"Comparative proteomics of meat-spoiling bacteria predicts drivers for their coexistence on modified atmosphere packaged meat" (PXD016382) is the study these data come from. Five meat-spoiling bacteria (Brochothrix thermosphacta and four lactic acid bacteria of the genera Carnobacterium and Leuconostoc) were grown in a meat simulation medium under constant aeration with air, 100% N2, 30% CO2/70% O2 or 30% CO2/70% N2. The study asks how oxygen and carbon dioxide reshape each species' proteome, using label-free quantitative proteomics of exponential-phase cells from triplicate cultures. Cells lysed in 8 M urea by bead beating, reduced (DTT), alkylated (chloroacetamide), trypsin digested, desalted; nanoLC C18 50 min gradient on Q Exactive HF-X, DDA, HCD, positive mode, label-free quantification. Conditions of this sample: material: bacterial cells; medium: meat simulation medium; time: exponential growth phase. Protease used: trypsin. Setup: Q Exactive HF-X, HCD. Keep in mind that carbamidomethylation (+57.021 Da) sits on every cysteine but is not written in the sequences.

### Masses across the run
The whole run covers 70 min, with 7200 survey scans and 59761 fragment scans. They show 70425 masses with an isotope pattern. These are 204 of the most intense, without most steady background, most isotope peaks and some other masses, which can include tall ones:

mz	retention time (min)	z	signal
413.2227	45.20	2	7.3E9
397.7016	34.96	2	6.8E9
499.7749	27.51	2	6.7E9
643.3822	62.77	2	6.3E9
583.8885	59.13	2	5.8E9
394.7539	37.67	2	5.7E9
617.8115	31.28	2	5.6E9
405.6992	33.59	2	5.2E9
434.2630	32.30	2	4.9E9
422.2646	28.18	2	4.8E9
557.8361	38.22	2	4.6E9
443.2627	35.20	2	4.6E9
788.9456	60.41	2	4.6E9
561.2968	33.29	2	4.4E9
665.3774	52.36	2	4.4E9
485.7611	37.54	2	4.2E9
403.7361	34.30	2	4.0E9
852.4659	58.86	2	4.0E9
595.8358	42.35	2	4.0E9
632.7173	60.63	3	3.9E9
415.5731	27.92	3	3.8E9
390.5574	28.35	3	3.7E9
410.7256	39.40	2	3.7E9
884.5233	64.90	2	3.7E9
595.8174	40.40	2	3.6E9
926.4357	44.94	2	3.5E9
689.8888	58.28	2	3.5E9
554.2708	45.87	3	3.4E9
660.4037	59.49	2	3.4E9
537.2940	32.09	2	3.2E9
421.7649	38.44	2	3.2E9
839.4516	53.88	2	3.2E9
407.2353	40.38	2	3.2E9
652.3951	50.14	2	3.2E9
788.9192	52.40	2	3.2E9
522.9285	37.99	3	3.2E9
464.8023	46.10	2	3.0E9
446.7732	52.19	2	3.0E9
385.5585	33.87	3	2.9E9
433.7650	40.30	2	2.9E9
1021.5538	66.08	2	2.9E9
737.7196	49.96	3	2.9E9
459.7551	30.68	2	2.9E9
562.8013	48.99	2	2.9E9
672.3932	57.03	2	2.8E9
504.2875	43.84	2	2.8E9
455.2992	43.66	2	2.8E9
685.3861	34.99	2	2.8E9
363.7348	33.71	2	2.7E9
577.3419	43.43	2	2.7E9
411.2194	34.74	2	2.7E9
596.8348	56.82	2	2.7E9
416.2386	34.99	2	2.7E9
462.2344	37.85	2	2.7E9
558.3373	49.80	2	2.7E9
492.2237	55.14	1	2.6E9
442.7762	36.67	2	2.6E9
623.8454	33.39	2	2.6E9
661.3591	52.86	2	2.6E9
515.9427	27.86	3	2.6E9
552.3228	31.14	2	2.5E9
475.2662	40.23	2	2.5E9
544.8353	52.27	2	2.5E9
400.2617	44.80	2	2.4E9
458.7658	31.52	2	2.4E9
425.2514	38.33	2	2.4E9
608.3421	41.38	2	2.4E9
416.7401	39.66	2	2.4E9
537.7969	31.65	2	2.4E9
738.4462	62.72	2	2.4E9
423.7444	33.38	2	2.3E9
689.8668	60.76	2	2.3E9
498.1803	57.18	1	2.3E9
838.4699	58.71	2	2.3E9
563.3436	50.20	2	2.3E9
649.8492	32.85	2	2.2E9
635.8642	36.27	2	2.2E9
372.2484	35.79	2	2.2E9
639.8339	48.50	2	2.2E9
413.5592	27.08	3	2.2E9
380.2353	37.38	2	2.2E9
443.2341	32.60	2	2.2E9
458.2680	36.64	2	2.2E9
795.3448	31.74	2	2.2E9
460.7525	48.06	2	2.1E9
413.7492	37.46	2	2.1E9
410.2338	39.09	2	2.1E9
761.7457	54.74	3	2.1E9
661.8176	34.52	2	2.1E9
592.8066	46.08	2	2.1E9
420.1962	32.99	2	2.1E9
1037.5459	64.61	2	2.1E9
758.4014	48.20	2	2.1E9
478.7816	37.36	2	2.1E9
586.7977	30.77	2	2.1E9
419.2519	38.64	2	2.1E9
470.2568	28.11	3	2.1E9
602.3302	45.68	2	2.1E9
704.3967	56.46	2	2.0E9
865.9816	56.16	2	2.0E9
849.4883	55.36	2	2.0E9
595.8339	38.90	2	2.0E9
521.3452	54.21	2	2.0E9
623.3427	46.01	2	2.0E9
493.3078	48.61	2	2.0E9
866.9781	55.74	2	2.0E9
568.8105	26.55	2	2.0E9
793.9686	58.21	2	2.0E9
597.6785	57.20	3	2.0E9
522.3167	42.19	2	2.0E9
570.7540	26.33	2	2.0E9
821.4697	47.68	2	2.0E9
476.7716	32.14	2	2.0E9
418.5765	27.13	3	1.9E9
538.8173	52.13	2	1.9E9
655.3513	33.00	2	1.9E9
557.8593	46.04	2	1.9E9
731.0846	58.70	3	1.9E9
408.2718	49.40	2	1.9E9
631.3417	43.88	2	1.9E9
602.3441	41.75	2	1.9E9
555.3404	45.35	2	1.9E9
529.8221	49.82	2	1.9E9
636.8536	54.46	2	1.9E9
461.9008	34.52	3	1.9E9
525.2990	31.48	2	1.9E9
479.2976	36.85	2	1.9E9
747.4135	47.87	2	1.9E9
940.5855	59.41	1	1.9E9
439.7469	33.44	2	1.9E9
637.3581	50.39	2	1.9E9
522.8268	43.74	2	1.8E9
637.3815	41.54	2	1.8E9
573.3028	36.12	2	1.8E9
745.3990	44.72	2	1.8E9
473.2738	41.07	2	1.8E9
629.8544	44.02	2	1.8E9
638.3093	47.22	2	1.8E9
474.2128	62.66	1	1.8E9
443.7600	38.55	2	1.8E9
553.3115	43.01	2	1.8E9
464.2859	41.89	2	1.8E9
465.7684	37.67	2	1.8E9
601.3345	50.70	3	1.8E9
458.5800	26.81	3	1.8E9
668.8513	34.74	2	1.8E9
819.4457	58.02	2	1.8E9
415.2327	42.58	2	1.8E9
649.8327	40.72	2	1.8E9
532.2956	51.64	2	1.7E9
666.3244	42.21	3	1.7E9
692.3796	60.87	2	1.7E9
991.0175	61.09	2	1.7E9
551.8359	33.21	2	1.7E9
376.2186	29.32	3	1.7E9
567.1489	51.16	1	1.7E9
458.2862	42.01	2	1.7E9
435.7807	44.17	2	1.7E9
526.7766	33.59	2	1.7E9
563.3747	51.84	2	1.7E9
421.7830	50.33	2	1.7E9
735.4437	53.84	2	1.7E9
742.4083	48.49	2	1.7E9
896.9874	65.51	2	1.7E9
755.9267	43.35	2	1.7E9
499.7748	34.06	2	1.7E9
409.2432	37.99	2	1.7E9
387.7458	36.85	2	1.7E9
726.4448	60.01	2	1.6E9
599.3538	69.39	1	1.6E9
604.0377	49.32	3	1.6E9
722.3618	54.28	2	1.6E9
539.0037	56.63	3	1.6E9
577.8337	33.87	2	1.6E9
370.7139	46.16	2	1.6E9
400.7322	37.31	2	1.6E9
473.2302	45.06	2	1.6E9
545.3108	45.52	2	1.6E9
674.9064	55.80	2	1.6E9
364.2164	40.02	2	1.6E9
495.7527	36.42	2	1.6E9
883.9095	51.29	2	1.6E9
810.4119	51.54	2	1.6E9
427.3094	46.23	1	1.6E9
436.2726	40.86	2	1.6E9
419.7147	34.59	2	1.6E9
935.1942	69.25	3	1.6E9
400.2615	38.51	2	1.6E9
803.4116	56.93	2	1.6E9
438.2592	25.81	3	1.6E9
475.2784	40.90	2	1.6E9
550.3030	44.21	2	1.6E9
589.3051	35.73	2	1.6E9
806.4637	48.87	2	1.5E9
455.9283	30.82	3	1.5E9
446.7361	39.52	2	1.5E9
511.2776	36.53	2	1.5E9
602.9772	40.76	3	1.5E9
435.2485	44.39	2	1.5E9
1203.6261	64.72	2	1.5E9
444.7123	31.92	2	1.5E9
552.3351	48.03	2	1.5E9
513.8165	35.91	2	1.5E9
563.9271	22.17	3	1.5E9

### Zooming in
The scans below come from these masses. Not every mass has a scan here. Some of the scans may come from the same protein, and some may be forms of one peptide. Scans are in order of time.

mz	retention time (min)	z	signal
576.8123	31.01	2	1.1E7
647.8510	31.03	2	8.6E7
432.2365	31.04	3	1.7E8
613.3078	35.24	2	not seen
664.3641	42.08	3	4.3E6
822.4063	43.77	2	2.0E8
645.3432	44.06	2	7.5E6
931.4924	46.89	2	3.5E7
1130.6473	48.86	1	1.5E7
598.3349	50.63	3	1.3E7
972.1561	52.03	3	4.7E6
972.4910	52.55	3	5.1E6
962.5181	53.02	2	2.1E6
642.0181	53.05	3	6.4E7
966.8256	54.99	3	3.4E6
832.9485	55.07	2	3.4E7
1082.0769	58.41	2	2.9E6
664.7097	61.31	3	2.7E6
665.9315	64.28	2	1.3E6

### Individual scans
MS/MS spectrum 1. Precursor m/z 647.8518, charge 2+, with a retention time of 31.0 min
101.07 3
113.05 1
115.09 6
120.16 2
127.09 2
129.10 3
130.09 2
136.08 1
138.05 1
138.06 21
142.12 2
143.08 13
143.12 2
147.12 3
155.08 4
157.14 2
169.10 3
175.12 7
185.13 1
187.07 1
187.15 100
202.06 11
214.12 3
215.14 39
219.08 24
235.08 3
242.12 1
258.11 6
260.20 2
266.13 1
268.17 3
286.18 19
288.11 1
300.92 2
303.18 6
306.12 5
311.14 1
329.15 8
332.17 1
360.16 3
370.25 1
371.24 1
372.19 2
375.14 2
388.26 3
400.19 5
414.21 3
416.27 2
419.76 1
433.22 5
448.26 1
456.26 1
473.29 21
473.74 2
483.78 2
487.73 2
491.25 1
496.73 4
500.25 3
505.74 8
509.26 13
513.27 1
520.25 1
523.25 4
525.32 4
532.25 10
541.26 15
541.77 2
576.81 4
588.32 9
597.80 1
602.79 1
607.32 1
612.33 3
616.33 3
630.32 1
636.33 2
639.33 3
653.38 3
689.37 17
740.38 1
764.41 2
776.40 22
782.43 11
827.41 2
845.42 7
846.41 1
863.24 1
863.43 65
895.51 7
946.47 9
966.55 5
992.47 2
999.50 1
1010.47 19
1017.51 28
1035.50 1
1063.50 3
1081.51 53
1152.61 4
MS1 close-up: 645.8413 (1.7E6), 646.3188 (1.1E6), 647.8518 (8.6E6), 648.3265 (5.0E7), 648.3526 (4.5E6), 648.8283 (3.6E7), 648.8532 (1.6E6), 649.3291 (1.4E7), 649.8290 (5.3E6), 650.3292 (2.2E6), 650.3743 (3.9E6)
ID: AAADAIEQHQLK - fairly confident
Ion assignments:
ion	m/z
imm(Q)	101.07
a2	115.09
y1-18	129.10
y1-17	130.09
b2	143.08
y1	147.12
b3	214.12
y2	260.20
b4-18	311.14
b4	329.15
y3-18	370.25
y3-17	371.24
a5	372.19
y3	388.26
b5	400.19
y7(2+)	448.26
y8(2+)	483.78
b6	513.27
y4	525.32
y10(2+)	576.81
y11(2+)	612.33
y5	653.38
y6-18	764.41
y6	782.43
y7	895.51
y8	966.55
b10	1035.50
y10	1152.61
Likely also present: TIAM[+15.9949]SSTDGLQR (2+, m/z 648.33): y1 175.12, b2 215.14, b3 286.18, y2 303.18, y3 416.27, b4 433.22, y4 473.29, b5 520.25, y5 588.32, y6 689.37, y7 776.40, y8 863.43, y9 1010.47, y10 1081.51

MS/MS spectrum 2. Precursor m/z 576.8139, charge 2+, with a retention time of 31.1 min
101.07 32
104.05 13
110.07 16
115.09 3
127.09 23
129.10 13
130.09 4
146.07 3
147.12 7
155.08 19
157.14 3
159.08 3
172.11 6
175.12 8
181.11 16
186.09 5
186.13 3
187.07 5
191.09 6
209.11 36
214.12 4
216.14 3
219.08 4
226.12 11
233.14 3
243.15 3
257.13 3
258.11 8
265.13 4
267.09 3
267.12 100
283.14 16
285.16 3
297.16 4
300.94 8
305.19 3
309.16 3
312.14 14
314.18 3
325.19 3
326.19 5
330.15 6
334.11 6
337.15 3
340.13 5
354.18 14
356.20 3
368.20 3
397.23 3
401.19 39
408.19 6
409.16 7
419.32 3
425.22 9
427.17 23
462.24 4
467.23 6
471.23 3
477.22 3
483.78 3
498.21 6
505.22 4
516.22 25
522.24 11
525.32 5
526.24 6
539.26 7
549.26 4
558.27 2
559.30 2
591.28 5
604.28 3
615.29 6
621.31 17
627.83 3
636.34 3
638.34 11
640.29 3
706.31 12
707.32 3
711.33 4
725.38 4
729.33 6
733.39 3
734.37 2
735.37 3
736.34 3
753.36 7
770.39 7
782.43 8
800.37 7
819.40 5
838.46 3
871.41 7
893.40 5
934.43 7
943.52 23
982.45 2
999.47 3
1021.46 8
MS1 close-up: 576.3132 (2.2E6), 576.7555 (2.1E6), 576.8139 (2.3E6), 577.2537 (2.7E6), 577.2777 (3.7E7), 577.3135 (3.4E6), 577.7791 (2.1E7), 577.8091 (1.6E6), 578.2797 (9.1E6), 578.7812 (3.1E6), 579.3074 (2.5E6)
Compared with scan 1, this peptide measures about 142.08 Da lighter. Shared peaks include scan 1's y1, y4, y6 and y8(2+). Shifted by that mass: that scan's b4 to 187.07 (b2 here), b5 to 258.11 (b3 here).
ID: ADAIEQHQLK - leaning
Ion assignments:
ion	m/z
imm(Q)	101.07
imm(H)	110.07
y1-18	129.10
y1-17	130.09
y1	147.12
a2	159.08
b2	187.07
b3	258.11
y8(2+)	483.78
y4	525.32
y6	782.43

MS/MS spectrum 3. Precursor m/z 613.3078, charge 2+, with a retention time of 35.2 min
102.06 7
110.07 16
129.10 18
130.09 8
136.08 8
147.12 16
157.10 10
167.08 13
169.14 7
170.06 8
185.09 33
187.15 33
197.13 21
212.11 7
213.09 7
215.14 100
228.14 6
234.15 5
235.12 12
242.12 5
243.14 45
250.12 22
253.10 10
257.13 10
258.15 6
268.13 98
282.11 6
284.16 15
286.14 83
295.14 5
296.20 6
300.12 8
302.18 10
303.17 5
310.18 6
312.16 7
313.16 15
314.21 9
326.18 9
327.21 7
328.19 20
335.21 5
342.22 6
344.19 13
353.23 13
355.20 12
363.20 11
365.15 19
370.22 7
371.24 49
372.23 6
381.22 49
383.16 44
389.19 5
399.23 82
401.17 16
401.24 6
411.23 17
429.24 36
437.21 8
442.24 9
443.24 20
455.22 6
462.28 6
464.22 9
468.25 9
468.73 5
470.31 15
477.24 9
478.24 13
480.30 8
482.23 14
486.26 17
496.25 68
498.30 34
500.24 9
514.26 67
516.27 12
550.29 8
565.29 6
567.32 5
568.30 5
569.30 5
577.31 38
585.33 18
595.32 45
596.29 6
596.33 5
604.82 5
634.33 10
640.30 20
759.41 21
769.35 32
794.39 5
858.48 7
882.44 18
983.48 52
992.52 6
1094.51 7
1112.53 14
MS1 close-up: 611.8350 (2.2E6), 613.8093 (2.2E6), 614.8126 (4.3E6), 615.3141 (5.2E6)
ID: IETLEYNSEK - confident
Ion assignments:
ion	m/z
imm(E)	102.06
y1-18	129.10
y1-17	130.09
imm(Y)	136.08
y1	147.12
a2	215.14
b2	243.14
y2-18	258.15
b3-18	326.18
b3	344.19
y4	477.24
b5-18	568.30
y5	640.30
y6	769.35
y7	882.44
y8	983.48
y9-18	1094.51
y9	1112.53

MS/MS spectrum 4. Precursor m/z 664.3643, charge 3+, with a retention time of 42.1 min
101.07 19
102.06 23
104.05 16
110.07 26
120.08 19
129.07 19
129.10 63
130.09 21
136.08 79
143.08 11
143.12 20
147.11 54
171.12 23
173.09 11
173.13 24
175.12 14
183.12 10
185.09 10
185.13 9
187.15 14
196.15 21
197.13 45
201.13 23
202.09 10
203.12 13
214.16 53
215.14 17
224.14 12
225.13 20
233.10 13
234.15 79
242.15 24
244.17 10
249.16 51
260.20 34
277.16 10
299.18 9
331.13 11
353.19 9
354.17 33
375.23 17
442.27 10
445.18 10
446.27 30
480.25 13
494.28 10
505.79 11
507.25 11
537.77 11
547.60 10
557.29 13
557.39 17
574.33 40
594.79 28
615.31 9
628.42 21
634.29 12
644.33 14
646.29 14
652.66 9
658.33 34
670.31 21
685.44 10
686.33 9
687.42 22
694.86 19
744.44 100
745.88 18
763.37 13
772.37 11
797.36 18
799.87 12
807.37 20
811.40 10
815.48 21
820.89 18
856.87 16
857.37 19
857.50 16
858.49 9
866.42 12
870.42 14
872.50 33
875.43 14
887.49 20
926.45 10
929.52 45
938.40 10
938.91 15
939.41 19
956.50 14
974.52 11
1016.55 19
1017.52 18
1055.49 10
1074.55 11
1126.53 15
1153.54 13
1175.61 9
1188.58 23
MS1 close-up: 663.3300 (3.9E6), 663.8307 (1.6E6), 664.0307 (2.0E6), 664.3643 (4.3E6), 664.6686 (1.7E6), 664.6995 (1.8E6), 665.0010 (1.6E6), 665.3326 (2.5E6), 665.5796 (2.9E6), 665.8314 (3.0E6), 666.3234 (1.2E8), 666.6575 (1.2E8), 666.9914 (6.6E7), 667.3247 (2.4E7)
ID: KTLTIAGSDSSGGAGLQADLK isolated at M+1 - confident
Ion assignments:
ion	m/z
imm(Q)	101.07
y1-18	129.10
y1-17	130.09
y1	147.11
int. SGG	202.09
int. IAG	242.15
y2	260.20
int. GLQ	299.18
int. AGSD	331.13
y3	375.23
y4	446.27
y5	574.33
b14-17(2+)	615.31
b6	628.42
b7	685.44
y6	687.42
y7	744.44
y9	872.50
b9	887.49
y10	929.52
b10	974.52
y11	1016.55
b13	1175.61

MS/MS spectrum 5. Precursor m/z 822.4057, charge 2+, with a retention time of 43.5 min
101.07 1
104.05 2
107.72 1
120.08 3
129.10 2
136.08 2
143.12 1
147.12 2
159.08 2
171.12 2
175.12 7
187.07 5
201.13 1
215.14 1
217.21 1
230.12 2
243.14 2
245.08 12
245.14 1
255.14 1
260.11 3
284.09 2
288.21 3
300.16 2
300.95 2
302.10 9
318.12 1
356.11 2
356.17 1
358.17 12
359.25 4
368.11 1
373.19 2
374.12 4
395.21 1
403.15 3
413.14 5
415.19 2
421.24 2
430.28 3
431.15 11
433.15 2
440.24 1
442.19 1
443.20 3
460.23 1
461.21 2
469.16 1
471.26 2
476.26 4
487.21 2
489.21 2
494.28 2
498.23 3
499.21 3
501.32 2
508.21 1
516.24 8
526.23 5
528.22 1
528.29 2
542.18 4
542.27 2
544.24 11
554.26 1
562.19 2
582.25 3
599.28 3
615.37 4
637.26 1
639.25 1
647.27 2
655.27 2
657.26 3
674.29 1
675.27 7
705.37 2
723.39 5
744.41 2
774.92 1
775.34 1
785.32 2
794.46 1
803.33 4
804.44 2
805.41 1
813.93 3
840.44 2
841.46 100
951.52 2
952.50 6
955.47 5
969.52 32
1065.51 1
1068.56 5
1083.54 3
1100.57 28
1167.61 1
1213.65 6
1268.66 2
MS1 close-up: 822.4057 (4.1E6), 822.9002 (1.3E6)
ID: GEDELMQPENAAAIR - fairly confident
Ion assignments:
ion	m/z
imm(Q)	101.07
imm(M)	104.05
a2	159.08
y1	175.12
b2	187.07
int. EL-28	215.14
int. EL	243.14
int. ED	245.08
int. LM	245.14
int. MQ	260.11
b3-18	284.09
y2	288.21
b3	302.10
int. EDE-18	356.11
int. DEL	358.17
y3	359.25
int. LMQ	373.19
int. EDE	374.12
a4	403.15
b4-18	413.14
y8(2+)	421.24
y4	430.28
b4	431.15
y9-18(2+)	476.26
int. EDEL	487.21
int. DELM	489.21
y5	501.32
a5	516.24
b5-18	526.23
y10-17(2+)	542.27
b5	544.24
y6	615.37
b6-18	657.26
b6	675.27
y7	744.41
a7	775.34
b7-18	785.32
b7	803.33
y8	841.46
y9-18	951.52
y9-17	952.50
y9	969.52
y10-17	1083.54
y10	1100.57
y11	1213.65

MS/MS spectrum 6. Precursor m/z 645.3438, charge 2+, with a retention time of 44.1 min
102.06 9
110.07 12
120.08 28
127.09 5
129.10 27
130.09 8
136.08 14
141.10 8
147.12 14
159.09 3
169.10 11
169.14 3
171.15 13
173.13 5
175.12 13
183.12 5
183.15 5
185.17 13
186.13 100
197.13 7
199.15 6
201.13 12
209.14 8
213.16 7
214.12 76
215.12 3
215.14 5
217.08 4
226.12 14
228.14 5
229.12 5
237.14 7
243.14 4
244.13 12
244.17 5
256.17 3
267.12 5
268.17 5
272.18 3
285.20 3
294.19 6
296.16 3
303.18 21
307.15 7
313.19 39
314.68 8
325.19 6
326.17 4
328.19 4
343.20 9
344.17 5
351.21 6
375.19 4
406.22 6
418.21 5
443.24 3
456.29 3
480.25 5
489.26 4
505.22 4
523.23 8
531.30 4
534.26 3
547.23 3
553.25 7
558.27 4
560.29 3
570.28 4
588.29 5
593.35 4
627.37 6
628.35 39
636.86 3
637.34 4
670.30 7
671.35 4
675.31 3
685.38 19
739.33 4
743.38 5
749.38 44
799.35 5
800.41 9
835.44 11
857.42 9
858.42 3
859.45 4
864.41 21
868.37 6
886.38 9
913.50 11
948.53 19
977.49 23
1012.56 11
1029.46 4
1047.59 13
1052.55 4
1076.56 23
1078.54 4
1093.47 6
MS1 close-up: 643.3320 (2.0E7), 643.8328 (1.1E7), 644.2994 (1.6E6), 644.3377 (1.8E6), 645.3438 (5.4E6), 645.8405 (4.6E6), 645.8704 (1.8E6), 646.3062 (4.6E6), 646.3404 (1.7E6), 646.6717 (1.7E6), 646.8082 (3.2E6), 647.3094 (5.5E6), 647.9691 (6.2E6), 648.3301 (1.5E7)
ID: NVVIDPVM[+15.9949]VCK - confident
Ion assignments:
ion	m/z
y1-18	129.10
y1-17	130.09
y1	147.12
a2	186.13
b2	214.12
a3	285.20
b3-17	296.16
y2	307.15
b3	313.19
int. IDP	326.17
int. VID	328.19
int. PVM[+15.9949]	344.17
y6(2+)	375.19
y3	406.22
y4-64	489.26
y4	553.25
y6-64	685.38
y6	749.38
y7-64	800.41
y7	864.41
y8-64	913.50
y8	977.49
y9-64	1012.56
y9	1076.56

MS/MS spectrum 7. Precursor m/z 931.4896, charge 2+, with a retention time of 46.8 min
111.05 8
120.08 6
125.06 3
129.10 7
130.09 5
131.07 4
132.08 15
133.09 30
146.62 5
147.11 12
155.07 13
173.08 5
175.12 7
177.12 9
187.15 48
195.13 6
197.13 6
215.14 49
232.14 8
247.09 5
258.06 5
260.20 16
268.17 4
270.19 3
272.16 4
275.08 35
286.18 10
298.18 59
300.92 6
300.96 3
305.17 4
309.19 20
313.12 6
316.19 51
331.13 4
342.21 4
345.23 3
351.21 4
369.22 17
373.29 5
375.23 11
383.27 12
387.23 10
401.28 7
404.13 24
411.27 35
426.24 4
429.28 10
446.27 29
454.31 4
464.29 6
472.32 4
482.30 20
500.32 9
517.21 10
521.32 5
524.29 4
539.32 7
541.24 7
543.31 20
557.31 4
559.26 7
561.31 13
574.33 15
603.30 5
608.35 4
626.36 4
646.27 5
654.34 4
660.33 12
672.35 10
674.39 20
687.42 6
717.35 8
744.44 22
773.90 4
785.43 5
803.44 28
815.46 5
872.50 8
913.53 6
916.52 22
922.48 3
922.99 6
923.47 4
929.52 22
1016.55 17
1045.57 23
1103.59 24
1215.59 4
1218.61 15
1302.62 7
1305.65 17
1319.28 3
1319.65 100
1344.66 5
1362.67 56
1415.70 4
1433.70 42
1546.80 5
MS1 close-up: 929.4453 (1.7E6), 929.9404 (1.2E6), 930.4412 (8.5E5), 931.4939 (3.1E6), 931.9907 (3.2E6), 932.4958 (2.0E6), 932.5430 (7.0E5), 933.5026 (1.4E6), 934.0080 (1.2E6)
ID: TLTIAGSDSSGGAGLQADLK - confident
Ion assignments:
ion	m/z
y1-18	129.10
y1-17	130.09
y1	147.11
a2	187.15
b2-18	197.13
b2	215.14
y2	260.20
int. TIA-18	268.17
int. TIA	286.18
b3-18	298.18
b3	316.19
int. AGSD	331.13
y3	375.23
a4	401.28
b4-18	411.27
b4	429.28
y4	446.27
a5	472.32
b5-18	482.30
b5	500.32
b6-18	539.32
y5	574.33
b7-18	626.36
y6	687.42
y16(2+)	717.35
y7	744.44
y17(2+)	773.90
y9	872.50
prec-18(2+)	922.48
prec-17(2+)	922.99
y10	929.52
y11	1016.55
y12	1103.59
y13	1218.61
y14	1305.65
y15-18	1344.66
y15	1362.67
y16-18	1415.70
y16	1433.70
y17	1546.80

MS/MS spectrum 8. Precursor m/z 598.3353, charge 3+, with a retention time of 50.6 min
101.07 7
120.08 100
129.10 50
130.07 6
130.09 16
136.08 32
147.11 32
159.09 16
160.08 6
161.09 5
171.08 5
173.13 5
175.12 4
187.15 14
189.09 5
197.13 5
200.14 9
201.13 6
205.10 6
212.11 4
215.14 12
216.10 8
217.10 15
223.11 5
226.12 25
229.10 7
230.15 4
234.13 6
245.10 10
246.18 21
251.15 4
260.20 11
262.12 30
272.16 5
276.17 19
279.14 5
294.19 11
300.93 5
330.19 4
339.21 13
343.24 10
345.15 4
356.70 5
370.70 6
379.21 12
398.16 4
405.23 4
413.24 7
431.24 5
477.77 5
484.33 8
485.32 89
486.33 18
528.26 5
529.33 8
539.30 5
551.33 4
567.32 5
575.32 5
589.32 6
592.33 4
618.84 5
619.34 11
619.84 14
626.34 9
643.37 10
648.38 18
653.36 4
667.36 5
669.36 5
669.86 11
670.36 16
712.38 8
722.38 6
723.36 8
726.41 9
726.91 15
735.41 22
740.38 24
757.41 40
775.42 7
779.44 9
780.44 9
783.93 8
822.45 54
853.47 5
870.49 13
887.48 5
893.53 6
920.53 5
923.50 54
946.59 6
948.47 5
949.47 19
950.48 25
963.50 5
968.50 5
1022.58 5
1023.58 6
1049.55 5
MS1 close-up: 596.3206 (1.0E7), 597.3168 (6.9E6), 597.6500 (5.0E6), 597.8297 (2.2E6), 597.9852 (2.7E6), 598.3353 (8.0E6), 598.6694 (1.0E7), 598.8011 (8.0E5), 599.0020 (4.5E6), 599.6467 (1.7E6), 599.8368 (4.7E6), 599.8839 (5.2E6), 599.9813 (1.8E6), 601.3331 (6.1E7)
ID: KTLWNNLTSSYPQLK - confident
Ion assignments:
ion	m/z
imm(Q)	101.07
y1-18	129.10
y1-17	130.09
imm(Y)	136.08
y1	147.11
imm(W)	159.09
b2	230.15
y2	260.20
int. PQL	339.21
b3	343.24
b6-17(2+)	370.70
b6(2+)	379.21
b8-17(2+)	477.77
y4	485.32
int. LWNN	528.26
prec-18(3+)	592.33
b5-17	626.34
b5	643.37
y5	648.38
y6	735.41
b6-17	740.38
b6	757.41
y7	822.45
b7-17	853.47
b7	870.49
y8	923.50

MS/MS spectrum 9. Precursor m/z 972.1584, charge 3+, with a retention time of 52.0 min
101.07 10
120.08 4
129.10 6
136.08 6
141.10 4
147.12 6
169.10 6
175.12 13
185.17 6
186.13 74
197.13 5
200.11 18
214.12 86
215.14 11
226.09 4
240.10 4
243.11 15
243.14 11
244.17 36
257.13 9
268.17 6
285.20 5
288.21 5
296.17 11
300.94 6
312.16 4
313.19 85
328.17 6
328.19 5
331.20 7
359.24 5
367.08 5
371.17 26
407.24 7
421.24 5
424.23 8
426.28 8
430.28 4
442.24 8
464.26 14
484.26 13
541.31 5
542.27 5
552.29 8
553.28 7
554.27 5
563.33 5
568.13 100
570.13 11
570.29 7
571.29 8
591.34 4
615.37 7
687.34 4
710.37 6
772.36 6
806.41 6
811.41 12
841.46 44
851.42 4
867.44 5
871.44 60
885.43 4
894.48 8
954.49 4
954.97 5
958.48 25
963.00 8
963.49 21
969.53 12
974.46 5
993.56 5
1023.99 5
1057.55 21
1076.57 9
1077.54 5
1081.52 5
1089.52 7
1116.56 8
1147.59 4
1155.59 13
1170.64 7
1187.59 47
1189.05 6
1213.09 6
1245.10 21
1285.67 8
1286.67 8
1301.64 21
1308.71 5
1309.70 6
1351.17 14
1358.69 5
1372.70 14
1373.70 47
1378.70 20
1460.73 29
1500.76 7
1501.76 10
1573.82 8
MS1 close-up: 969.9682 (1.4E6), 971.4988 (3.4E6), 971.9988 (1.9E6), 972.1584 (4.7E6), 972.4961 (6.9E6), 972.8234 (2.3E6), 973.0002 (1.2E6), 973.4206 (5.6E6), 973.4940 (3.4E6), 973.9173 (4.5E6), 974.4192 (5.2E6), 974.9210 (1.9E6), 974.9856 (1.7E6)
Relative to scan 6, this peptide measures about 1624.78 Da heavier. Shared peaks include scan 6's b2 and b3. Shifted by that mass, divided by the ion's charge: scan 6's y6(2+) to 1187.59 (y21(2+) here).
ID: NVVIDPVMVCKGEDELM[+15.9949]QPENAAAIR - confident
Ion assignments:
ion	m/z
imm(Q)	101.07
y1	175.12
a2	186.13
b2	214.12
int. NAA	257.13
a3	285.20
y2	288.21
b3-17	296.17
int. DPV	312.16
b3	313.19
int. NAAA	328.17
int. VID	328.19
y3	359.24
y8(2+)	421.24
b4	426.28
y4	430.28
y6	615.37
y8	841.46
y16-18(2+)	885.43
y9	969.53
y17(2+)	974.46
y18(2+)	1023.99
y19(2+)	1089.52
y10	1116.56
y21-64(2+)	1155.59
y21(2+)	1187.59
y22-64(2+)	1213.09
y22(2+)	1245.10
y23(2+)	1301.64
y24(2+)	1351.17
y12	1358.69
Likely also present: ELAQQSDIVFTM[+15.9949]VGYPK (2+, m/z 971.50): y1 147.12, b2 243.14, y2 244.17, y3 407.24, b4 442.24, y4 464.26, y5 563.33, b5 570.29, y6 710.37, b7 772.36, y7 811.41, y8 958.48, y9 1057.55, y10 1170.64, y11 1285.67, y12 1372.70, y13 1500.76

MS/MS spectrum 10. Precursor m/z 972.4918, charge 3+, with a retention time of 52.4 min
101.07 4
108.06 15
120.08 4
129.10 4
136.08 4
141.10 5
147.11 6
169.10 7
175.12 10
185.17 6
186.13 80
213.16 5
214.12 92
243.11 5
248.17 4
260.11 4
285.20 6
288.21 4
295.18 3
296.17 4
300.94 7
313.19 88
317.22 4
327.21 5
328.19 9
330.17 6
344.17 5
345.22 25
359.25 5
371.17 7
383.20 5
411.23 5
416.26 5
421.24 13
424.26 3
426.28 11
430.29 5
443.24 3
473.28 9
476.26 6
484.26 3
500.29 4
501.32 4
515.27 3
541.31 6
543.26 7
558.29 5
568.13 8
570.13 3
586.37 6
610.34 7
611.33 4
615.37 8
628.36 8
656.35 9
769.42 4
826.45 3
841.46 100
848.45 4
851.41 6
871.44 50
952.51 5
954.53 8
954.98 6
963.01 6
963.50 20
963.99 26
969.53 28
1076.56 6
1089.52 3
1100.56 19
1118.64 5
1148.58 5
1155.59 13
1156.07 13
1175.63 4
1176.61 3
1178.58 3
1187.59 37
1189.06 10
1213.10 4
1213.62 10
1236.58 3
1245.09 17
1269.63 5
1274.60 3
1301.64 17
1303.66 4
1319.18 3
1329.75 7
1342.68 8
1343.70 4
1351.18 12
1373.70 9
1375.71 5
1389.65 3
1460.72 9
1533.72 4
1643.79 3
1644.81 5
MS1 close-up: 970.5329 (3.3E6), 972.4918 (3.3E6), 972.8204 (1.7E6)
ID: NVVIDPVM[+15.9949]VCKGEDELMQPENAAAIR isolated at M+1 - confident
Ion assignments:
ion	m/z
imm(Q)	101.07
y1	175.12
int. VI-28	185.17
a2	186.13
int. VI	213.16
b2	214.12
int. VC	260.11
a3	285.20
y2	288.21
b3-18	295.18
b3-17	296.17
b3	313.19
int. AAAI	327.21
int. VID	328.19
int. PVM[+15.9949]	344.17
y3	359.25
y8(2+)	421.24
b4	426.28
int. PVM[+15.9949]V	443.24
y9-18(2+)	476.26
y5	501.32
b5	541.31
y8	841.46
b15(2+)	851.41
y9-17	952.51
y9	969.53
y19(2+)	1089.52
y10	1100.56
y21-64(2+)	1155.59
y21-18(2+)	1178.58
y21(2+)	1187.59
y22-64(2+)	1213.10
y22-17(2+)	1236.58
y22(2+)	1245.09
y23(2+)	1301.64
y24-64(2+)	1319.18
y24(2+)	1351.18
y15	1643.79
y15+i	1644.81

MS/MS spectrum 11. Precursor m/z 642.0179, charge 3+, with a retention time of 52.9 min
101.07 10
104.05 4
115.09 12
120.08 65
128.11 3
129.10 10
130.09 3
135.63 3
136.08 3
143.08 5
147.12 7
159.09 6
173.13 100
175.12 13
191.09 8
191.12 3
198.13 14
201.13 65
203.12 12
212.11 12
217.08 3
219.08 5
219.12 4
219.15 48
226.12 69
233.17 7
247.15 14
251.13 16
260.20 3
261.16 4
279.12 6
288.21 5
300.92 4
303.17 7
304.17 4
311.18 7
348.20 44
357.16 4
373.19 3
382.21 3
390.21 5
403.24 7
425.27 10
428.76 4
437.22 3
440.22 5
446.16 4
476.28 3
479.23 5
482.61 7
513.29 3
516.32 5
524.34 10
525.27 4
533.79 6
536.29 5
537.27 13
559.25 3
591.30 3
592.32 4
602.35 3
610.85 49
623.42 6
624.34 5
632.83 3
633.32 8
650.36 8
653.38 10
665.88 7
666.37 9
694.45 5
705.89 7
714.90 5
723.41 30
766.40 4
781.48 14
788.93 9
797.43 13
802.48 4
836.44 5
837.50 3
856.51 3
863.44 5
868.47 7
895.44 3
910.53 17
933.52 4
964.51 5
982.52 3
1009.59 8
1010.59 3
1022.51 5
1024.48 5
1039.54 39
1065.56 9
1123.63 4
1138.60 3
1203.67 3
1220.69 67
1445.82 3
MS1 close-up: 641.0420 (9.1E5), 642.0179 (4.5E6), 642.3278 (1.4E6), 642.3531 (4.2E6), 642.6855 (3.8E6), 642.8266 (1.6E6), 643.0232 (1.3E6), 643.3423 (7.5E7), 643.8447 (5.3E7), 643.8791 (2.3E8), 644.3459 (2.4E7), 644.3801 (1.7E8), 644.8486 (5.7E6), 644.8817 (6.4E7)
ID: TVFMPQPNVESAVVHLR - confident
Ion assignments:
ion	m/z
imm(Q)	101.07
imm(M)	104.05
imm(F)	120.08
a2	173.13
y1	175.12
int. PQ-28	198.13
b2	201.13
int. PN	212.11
int. ES	217.08
int. VF-28	219.15
int. PQ	226.12
int. VF	247.15
int. FM-28	251.13
int. FM	279.12
y2	288.21
int. PNV	311.18
b3	348.20
int. MPQ	357.16
y3	425.27
int. PQPN	437.22
int. PNVE	440.22
b4	479.23
y4	524.34
int. PQPNV	536.29
y11(2+)	610.85
y12-18(2+)	665.88
y12-17(2+)	666.37
y6	694.45
y13-17(2+)	714.90
y13(2+)	723.41
y7	781.48
y14(2+)	788.93
y8	910.53
y9	1009.59
y10	1123.63
y11-17	1203.67
y11	1220.69
y13	1445.82

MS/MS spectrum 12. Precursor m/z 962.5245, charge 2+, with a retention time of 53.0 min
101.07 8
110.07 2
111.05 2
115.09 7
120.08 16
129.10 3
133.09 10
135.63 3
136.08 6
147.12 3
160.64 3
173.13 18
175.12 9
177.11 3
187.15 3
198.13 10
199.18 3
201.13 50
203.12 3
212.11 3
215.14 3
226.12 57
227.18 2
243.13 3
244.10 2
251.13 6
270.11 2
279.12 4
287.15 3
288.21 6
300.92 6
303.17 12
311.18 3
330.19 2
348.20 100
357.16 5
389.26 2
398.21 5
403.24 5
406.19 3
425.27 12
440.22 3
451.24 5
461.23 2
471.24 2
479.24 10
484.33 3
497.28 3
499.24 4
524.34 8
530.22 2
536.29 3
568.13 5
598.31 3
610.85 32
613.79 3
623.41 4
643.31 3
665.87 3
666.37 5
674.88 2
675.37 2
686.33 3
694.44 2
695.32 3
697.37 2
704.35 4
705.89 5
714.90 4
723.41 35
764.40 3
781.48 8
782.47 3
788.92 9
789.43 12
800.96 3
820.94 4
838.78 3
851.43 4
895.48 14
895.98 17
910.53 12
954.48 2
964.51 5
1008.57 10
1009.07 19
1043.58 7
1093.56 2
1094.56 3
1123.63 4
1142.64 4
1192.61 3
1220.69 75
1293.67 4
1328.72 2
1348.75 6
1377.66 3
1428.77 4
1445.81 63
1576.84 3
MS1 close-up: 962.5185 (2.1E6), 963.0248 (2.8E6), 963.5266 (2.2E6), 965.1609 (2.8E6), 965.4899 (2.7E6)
The same neutral mass as scan 11, at another charge and at about the same time. Shared peaks include that scan's y7, y8, y10, y11, y11(2+), y13, y13(2+) and y14(2+).
ID: TVFMPQPNVESAVVHLR - confident
Ion assignments:
ion	m/z
imm(Q)	101.07
imm(H)	110.07
imm(F)	120.08
a2	173.13
y1	175.12
int. PQ-28	198.13
b2	201.13
int. PN	212.11
int. PQ	226.12
int. FM-28	251.13
int. FM	279.12
y2	288.21
int. PNV	311.18
b3-18	330.19
b3	348.20
int. MPQ	357.16
y3	425.27
int. PNVE	440.22
a4	451.24
b4-18	461.23
b4	479.24
y4	524.34
int. PQPNV	536.29
y11(2+)	610.85
y5	623.41
y12-18(2+)	665.87
y12-17(2+)	666.37
y12(2+)	674.88
y6	694.44
b6	704.35
y13-17(2+)	714.90
y13(2+)	723.41
y7	781.48
y14(2+)	788.92
y14(2+)+i	789.43
y8	910.53
y10	1123.63
y11	1220.69
y12	1348.75
y13-17	1428.77
y13	1445.81
y14	1576.84

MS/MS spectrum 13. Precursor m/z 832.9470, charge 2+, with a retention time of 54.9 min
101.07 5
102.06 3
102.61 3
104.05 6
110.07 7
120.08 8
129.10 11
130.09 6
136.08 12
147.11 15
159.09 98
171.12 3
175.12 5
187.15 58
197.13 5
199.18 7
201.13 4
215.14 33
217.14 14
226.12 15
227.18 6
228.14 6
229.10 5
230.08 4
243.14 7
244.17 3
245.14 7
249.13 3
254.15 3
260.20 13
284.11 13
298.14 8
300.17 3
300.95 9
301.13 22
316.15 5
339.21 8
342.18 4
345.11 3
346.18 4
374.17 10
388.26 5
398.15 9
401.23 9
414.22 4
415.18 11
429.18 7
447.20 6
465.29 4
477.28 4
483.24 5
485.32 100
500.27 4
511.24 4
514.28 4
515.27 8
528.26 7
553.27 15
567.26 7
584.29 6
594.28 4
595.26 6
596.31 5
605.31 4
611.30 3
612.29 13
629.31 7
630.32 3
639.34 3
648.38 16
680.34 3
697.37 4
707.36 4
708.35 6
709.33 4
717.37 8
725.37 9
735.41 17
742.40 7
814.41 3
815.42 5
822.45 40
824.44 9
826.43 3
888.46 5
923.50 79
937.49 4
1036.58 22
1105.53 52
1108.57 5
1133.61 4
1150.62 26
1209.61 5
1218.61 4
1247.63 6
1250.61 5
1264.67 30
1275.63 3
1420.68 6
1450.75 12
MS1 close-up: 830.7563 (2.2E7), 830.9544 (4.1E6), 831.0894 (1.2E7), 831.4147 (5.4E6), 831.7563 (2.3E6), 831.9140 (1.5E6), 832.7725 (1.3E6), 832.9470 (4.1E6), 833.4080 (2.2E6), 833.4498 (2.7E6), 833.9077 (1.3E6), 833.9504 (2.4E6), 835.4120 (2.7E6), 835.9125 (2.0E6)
Against scan 8, this peptide measures about 128.10 Da lighter. Shared peaks include that scan's y1, y2, y4, y5, y6, y7 and y8. Shifted by that mass: scan 8's b5 to 515.27 (b4 here), b6 to 629.31 (b5 here), b7 to 742.40 (b6 here).
ID: TLWNNLTSSYPQLK - confident
Ion assignments:
ion	m/z
imm(Q)	101.07
y1-18	129.10
y1-17	130.09
imm(Y)	136.08
y1	147.11
imm(W)	159.09
a2	187.15
b2-18	197.13
b2	215.14
int. PQ	226.12
int. NL	228.14
int. NN	229.10
y2	260.20
int. WN	301.13
int. PQL	339.21
int. NNL	342.18
y3	388.26
b3	401.23
int. WNN	415.18
y4	485.32
b4	515.27
int. LWNN	528.26
b5-18	611.30
b5-17	612.29
b5	629.31
y5	648.38
y12-17(2+)	717.37
b6-17	725.37
y6	735.41
b6	742.40
y7	822.45
prec-17(2+)	824.44
b7-17	826.43
y8	923.50
y9	1036.58
y10-17	1133.61
y10	1150.62
y11	1264.67
y12	1450.75

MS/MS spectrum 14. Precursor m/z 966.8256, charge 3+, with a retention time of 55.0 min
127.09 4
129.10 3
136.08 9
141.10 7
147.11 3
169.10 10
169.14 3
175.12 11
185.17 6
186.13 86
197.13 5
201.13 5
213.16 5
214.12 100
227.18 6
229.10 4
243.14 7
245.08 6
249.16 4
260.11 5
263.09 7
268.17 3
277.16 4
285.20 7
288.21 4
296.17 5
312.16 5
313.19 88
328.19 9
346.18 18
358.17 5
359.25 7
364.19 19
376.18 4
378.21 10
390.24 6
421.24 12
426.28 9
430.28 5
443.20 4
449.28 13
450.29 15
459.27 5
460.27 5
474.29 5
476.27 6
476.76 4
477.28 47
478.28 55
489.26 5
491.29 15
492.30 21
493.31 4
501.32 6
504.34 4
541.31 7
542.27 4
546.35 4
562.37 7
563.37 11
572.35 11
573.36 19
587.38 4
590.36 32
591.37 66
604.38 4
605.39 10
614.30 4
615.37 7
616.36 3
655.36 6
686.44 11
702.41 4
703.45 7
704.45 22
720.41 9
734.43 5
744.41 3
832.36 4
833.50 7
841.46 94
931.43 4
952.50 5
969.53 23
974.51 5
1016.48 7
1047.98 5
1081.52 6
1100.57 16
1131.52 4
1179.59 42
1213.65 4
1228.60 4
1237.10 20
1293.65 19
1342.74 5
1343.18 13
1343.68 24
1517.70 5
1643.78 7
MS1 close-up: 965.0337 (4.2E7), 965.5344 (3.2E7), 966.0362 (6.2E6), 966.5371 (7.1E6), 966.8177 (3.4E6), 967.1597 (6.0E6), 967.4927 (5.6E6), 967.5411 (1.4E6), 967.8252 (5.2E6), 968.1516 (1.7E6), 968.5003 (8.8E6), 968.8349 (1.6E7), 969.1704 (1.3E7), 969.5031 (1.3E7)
Against scan 9, the neutral mass is about 16.00 Da lighter. The peaks in common include that scan's y1, y2, y3, y4, y6, y8, y8(2+) and y9. Moved by the same mass, divided by the ion's charge: scan 9's y10 to 1100.57, y19(2+) to 1081.52, y21(2+) to 1179.59, y22(2+) to 1237.10, y23(2+) to 1293.65.
ID: NVVIDPVMVCKGEDELMQPENAAAIR - confident
Ion assignments:
ion	m/z
int. PV-28	169.14
y1	175.12
int. VI-28	185.17
a2	186.13
int. PV	197.13
int. VI	213.16
b2	214.12
int. EL	243.14
int. ED	245.08
int. VC	260.11
a3	285.20
y2	288.21
b3-17	296.17
int. DPV	312.16
b3	313.19
int. VID	328.19
int. DEL	358.17
y3	359.25
y7-17(2+)	364.19
y8(2+)	421.24
b4	426.28
y4	430.28
int. DPVM	443.20
y5	501.32
b5	541.31
y10-17(2+)	542.27
y6	615.37
y7	744.41
y8	841.46
y9-17	952.50
y9	969.53
y19(2+)	1081.52
y10	1100.57
y21(2+)	1179.59
y11	1213.65
y22(2+)	1237.10
y23(2+)	1293.65
y24(2+)	1343.18
y24(2+)+i	1343.68
y15	1643.78

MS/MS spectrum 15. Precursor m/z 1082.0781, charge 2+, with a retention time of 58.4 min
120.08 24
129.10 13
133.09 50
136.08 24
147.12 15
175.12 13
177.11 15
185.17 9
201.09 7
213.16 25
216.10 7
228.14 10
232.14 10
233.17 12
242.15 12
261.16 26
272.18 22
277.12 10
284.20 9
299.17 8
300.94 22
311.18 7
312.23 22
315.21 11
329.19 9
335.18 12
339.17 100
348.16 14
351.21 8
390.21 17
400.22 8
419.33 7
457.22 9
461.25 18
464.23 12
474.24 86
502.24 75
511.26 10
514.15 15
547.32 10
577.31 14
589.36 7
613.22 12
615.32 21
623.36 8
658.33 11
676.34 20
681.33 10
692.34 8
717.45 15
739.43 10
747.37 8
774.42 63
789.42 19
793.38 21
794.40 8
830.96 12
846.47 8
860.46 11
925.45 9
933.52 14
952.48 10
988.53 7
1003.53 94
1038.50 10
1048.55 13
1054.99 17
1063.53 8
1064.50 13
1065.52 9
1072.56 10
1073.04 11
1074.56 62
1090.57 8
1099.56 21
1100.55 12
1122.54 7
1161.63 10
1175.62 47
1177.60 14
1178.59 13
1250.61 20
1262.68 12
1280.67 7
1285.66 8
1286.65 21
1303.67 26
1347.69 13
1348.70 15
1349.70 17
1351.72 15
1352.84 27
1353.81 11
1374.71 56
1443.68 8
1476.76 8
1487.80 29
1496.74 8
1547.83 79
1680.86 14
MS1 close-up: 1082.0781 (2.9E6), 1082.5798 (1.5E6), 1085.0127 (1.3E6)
ID: LFEASQLAQTAPITDLEGMK - fairly confident
Ion assignments:
ion	m/z
imm(F)	120.08
y1-18	129.10
y1	147.12
a2	233.17
b2	261.16
int. SQL-18	311.18
int. SQL	329.19
y3	335.18
int. FEA	348.16
b3	390.21
int. ASQL	400.22
b4	461.25
y4	464.23
y5	577.31
b6-18	658.33
b6	676.34
y6	692.34
b7	789.42
y7	793.38
b8	860.46
b9	988.53
y9	1003.53
y10	1074.56
y11	1175.62
y12-18	1285.66
y12-17	1286.65
y12	1303.67
y13	1374.71
y14	1487.80

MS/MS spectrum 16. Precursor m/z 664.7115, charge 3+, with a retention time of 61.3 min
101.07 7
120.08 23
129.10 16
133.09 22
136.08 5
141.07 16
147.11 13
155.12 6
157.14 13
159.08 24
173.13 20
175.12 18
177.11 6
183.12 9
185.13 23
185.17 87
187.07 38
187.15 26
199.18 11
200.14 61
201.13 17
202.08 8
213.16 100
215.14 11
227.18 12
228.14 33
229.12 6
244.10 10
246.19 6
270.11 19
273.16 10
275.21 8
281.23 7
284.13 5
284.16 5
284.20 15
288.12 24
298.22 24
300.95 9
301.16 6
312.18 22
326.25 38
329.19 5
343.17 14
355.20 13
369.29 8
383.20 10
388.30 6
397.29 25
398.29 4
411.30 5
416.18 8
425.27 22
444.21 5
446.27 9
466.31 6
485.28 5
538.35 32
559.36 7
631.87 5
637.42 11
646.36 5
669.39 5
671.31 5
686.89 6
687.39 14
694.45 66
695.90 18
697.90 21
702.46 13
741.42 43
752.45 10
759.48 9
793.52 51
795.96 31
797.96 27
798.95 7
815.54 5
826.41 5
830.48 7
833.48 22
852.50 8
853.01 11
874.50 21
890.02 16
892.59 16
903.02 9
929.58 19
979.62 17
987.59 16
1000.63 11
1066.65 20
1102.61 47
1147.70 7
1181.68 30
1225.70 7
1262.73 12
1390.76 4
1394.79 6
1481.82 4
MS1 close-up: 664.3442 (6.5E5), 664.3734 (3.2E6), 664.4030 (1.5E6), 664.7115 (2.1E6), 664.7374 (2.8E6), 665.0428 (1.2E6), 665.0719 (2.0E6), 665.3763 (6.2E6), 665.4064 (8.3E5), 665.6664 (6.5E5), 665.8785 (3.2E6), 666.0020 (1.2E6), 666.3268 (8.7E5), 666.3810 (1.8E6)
ID: GETLSIQDFANLSNILKK isolated at M+1 - confident
Ion assignments:
ion	m/z
imm(Q)	101.07
imm(F)	120.08
y1-18	129.10
y1	147.11
a2	159.08
b2	187.07
b3-18	270.11
y2	275.21
b3	288.12
b4-18	383.20
y3	388.30
y11(2+)	631.87
y12-18(2+)	686.89
y12-17(2+)	687.39
y12(2+)	695.90
y6	702.46
y13(2+)	752.45
y14(2+)	795.96
y7	815.54
b8-18	826.41
y15(2+)	852.50
y15(2+)+i	853.01
y16(2+)	903.02
y8	929.58
y9	1000.63
y10	1147.70
y11	1262.73

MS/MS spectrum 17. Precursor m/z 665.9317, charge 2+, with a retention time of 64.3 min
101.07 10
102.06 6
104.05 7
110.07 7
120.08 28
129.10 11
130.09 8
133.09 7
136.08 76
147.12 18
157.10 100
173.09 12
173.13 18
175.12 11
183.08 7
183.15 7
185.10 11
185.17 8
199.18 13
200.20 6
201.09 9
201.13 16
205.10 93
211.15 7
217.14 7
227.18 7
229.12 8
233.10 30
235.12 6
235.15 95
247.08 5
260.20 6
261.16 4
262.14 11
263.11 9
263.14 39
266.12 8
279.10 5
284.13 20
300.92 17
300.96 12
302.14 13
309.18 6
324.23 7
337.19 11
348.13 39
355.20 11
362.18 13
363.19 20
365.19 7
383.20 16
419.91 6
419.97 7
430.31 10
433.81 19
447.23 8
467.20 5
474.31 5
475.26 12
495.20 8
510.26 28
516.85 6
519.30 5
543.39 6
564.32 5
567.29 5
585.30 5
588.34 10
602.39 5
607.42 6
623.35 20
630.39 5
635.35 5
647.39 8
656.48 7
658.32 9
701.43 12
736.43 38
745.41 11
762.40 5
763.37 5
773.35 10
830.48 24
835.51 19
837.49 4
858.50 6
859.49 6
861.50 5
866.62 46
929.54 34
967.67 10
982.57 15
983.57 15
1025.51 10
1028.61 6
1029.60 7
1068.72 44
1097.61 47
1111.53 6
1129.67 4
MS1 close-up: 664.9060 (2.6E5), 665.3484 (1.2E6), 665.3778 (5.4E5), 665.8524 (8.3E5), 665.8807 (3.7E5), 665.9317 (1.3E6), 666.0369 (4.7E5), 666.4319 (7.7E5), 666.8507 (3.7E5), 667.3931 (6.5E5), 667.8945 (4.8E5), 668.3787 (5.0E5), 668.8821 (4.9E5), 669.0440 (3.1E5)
ID: YVTTPIILGLLK - confident
Ion assignments:
ion	m/z
y1-18	129.10
y1-17	130.09
imm(Y)	136.08
y1	147.12
a2	235.15
y2	260.20
b2	263.14
int. PII	324.23
y4	430.31
y8(2+)	433.81
b4-18	447.23
y5	543.39
int. PIILGL	607.42
y6	656.48
y8	866.62
y9	967.67
y10	1068.72

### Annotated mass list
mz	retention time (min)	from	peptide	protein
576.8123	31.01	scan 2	ADAIEQHQLK (uncertain)	thiD, if the peptide is right
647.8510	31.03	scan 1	AAADAIEQHQLK	thiD
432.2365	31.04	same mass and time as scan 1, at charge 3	AAADAIEQHQLK	thiD
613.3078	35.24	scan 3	IETLEYNSEK	Regulator of chromosome segregation-like C-terminal domain-containing protein (A0A2X0Q7C4)
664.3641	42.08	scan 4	KTLTIAGSDSSGGAGLQADLK isolated at M+1	thiD
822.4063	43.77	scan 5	GEDELMQPENAAAIR	thiD
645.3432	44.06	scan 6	NVVIDPVM[+15.9949]VCK	thiD
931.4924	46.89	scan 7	TLTIAGSDSSGGAGLQADLK	thiD
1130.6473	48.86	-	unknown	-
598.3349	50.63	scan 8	KTLWNNLTSSYPQLK	rsmA
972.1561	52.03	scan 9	NVVIDPVMVCKGEDELM[+15.9949]QPENAAAIR	thiD
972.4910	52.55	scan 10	NVVIDPVM[+15.9949]VCKGEDELMQPENAAAIR isolated at M+1	thiD
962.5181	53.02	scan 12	TVFMPQPNVESAVVHLR	rsmA
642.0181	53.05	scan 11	TVFMPQPNVESAVVHLR	rsmA
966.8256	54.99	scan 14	NVVIDPVMVCKGEDELMQPENAAAIR	thiD
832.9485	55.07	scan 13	TLWNNLTSSYPQLK	rsmA
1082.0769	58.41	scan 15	LFEASQLAQTAPITDLEGMK	thiD
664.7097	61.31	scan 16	GETLSIQDFANLSNILKK isolated at M+1	rsmA
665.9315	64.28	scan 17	YVTTPIILGLLK	rsmA

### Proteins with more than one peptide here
- Scans 1, 4, 5, 6, 7, 9, 10, 14 and 15: 7 peptides of pyridoxal kinase (thiD, A0A1D2L2T2). These scans cover residues 5-25, 91-128 and 142-161 of its 270 residues. Scan 2 may belong here too.
- Scans 8, 11, 12, 13, 16 and 17: 5 peptides of Ribosomal RNA small subunit methyltransferase A (rsmA, A0A1D2KGN7). These scans cover residues 133-144, 194-210, 238-252 and 273-290 of its 297 residues.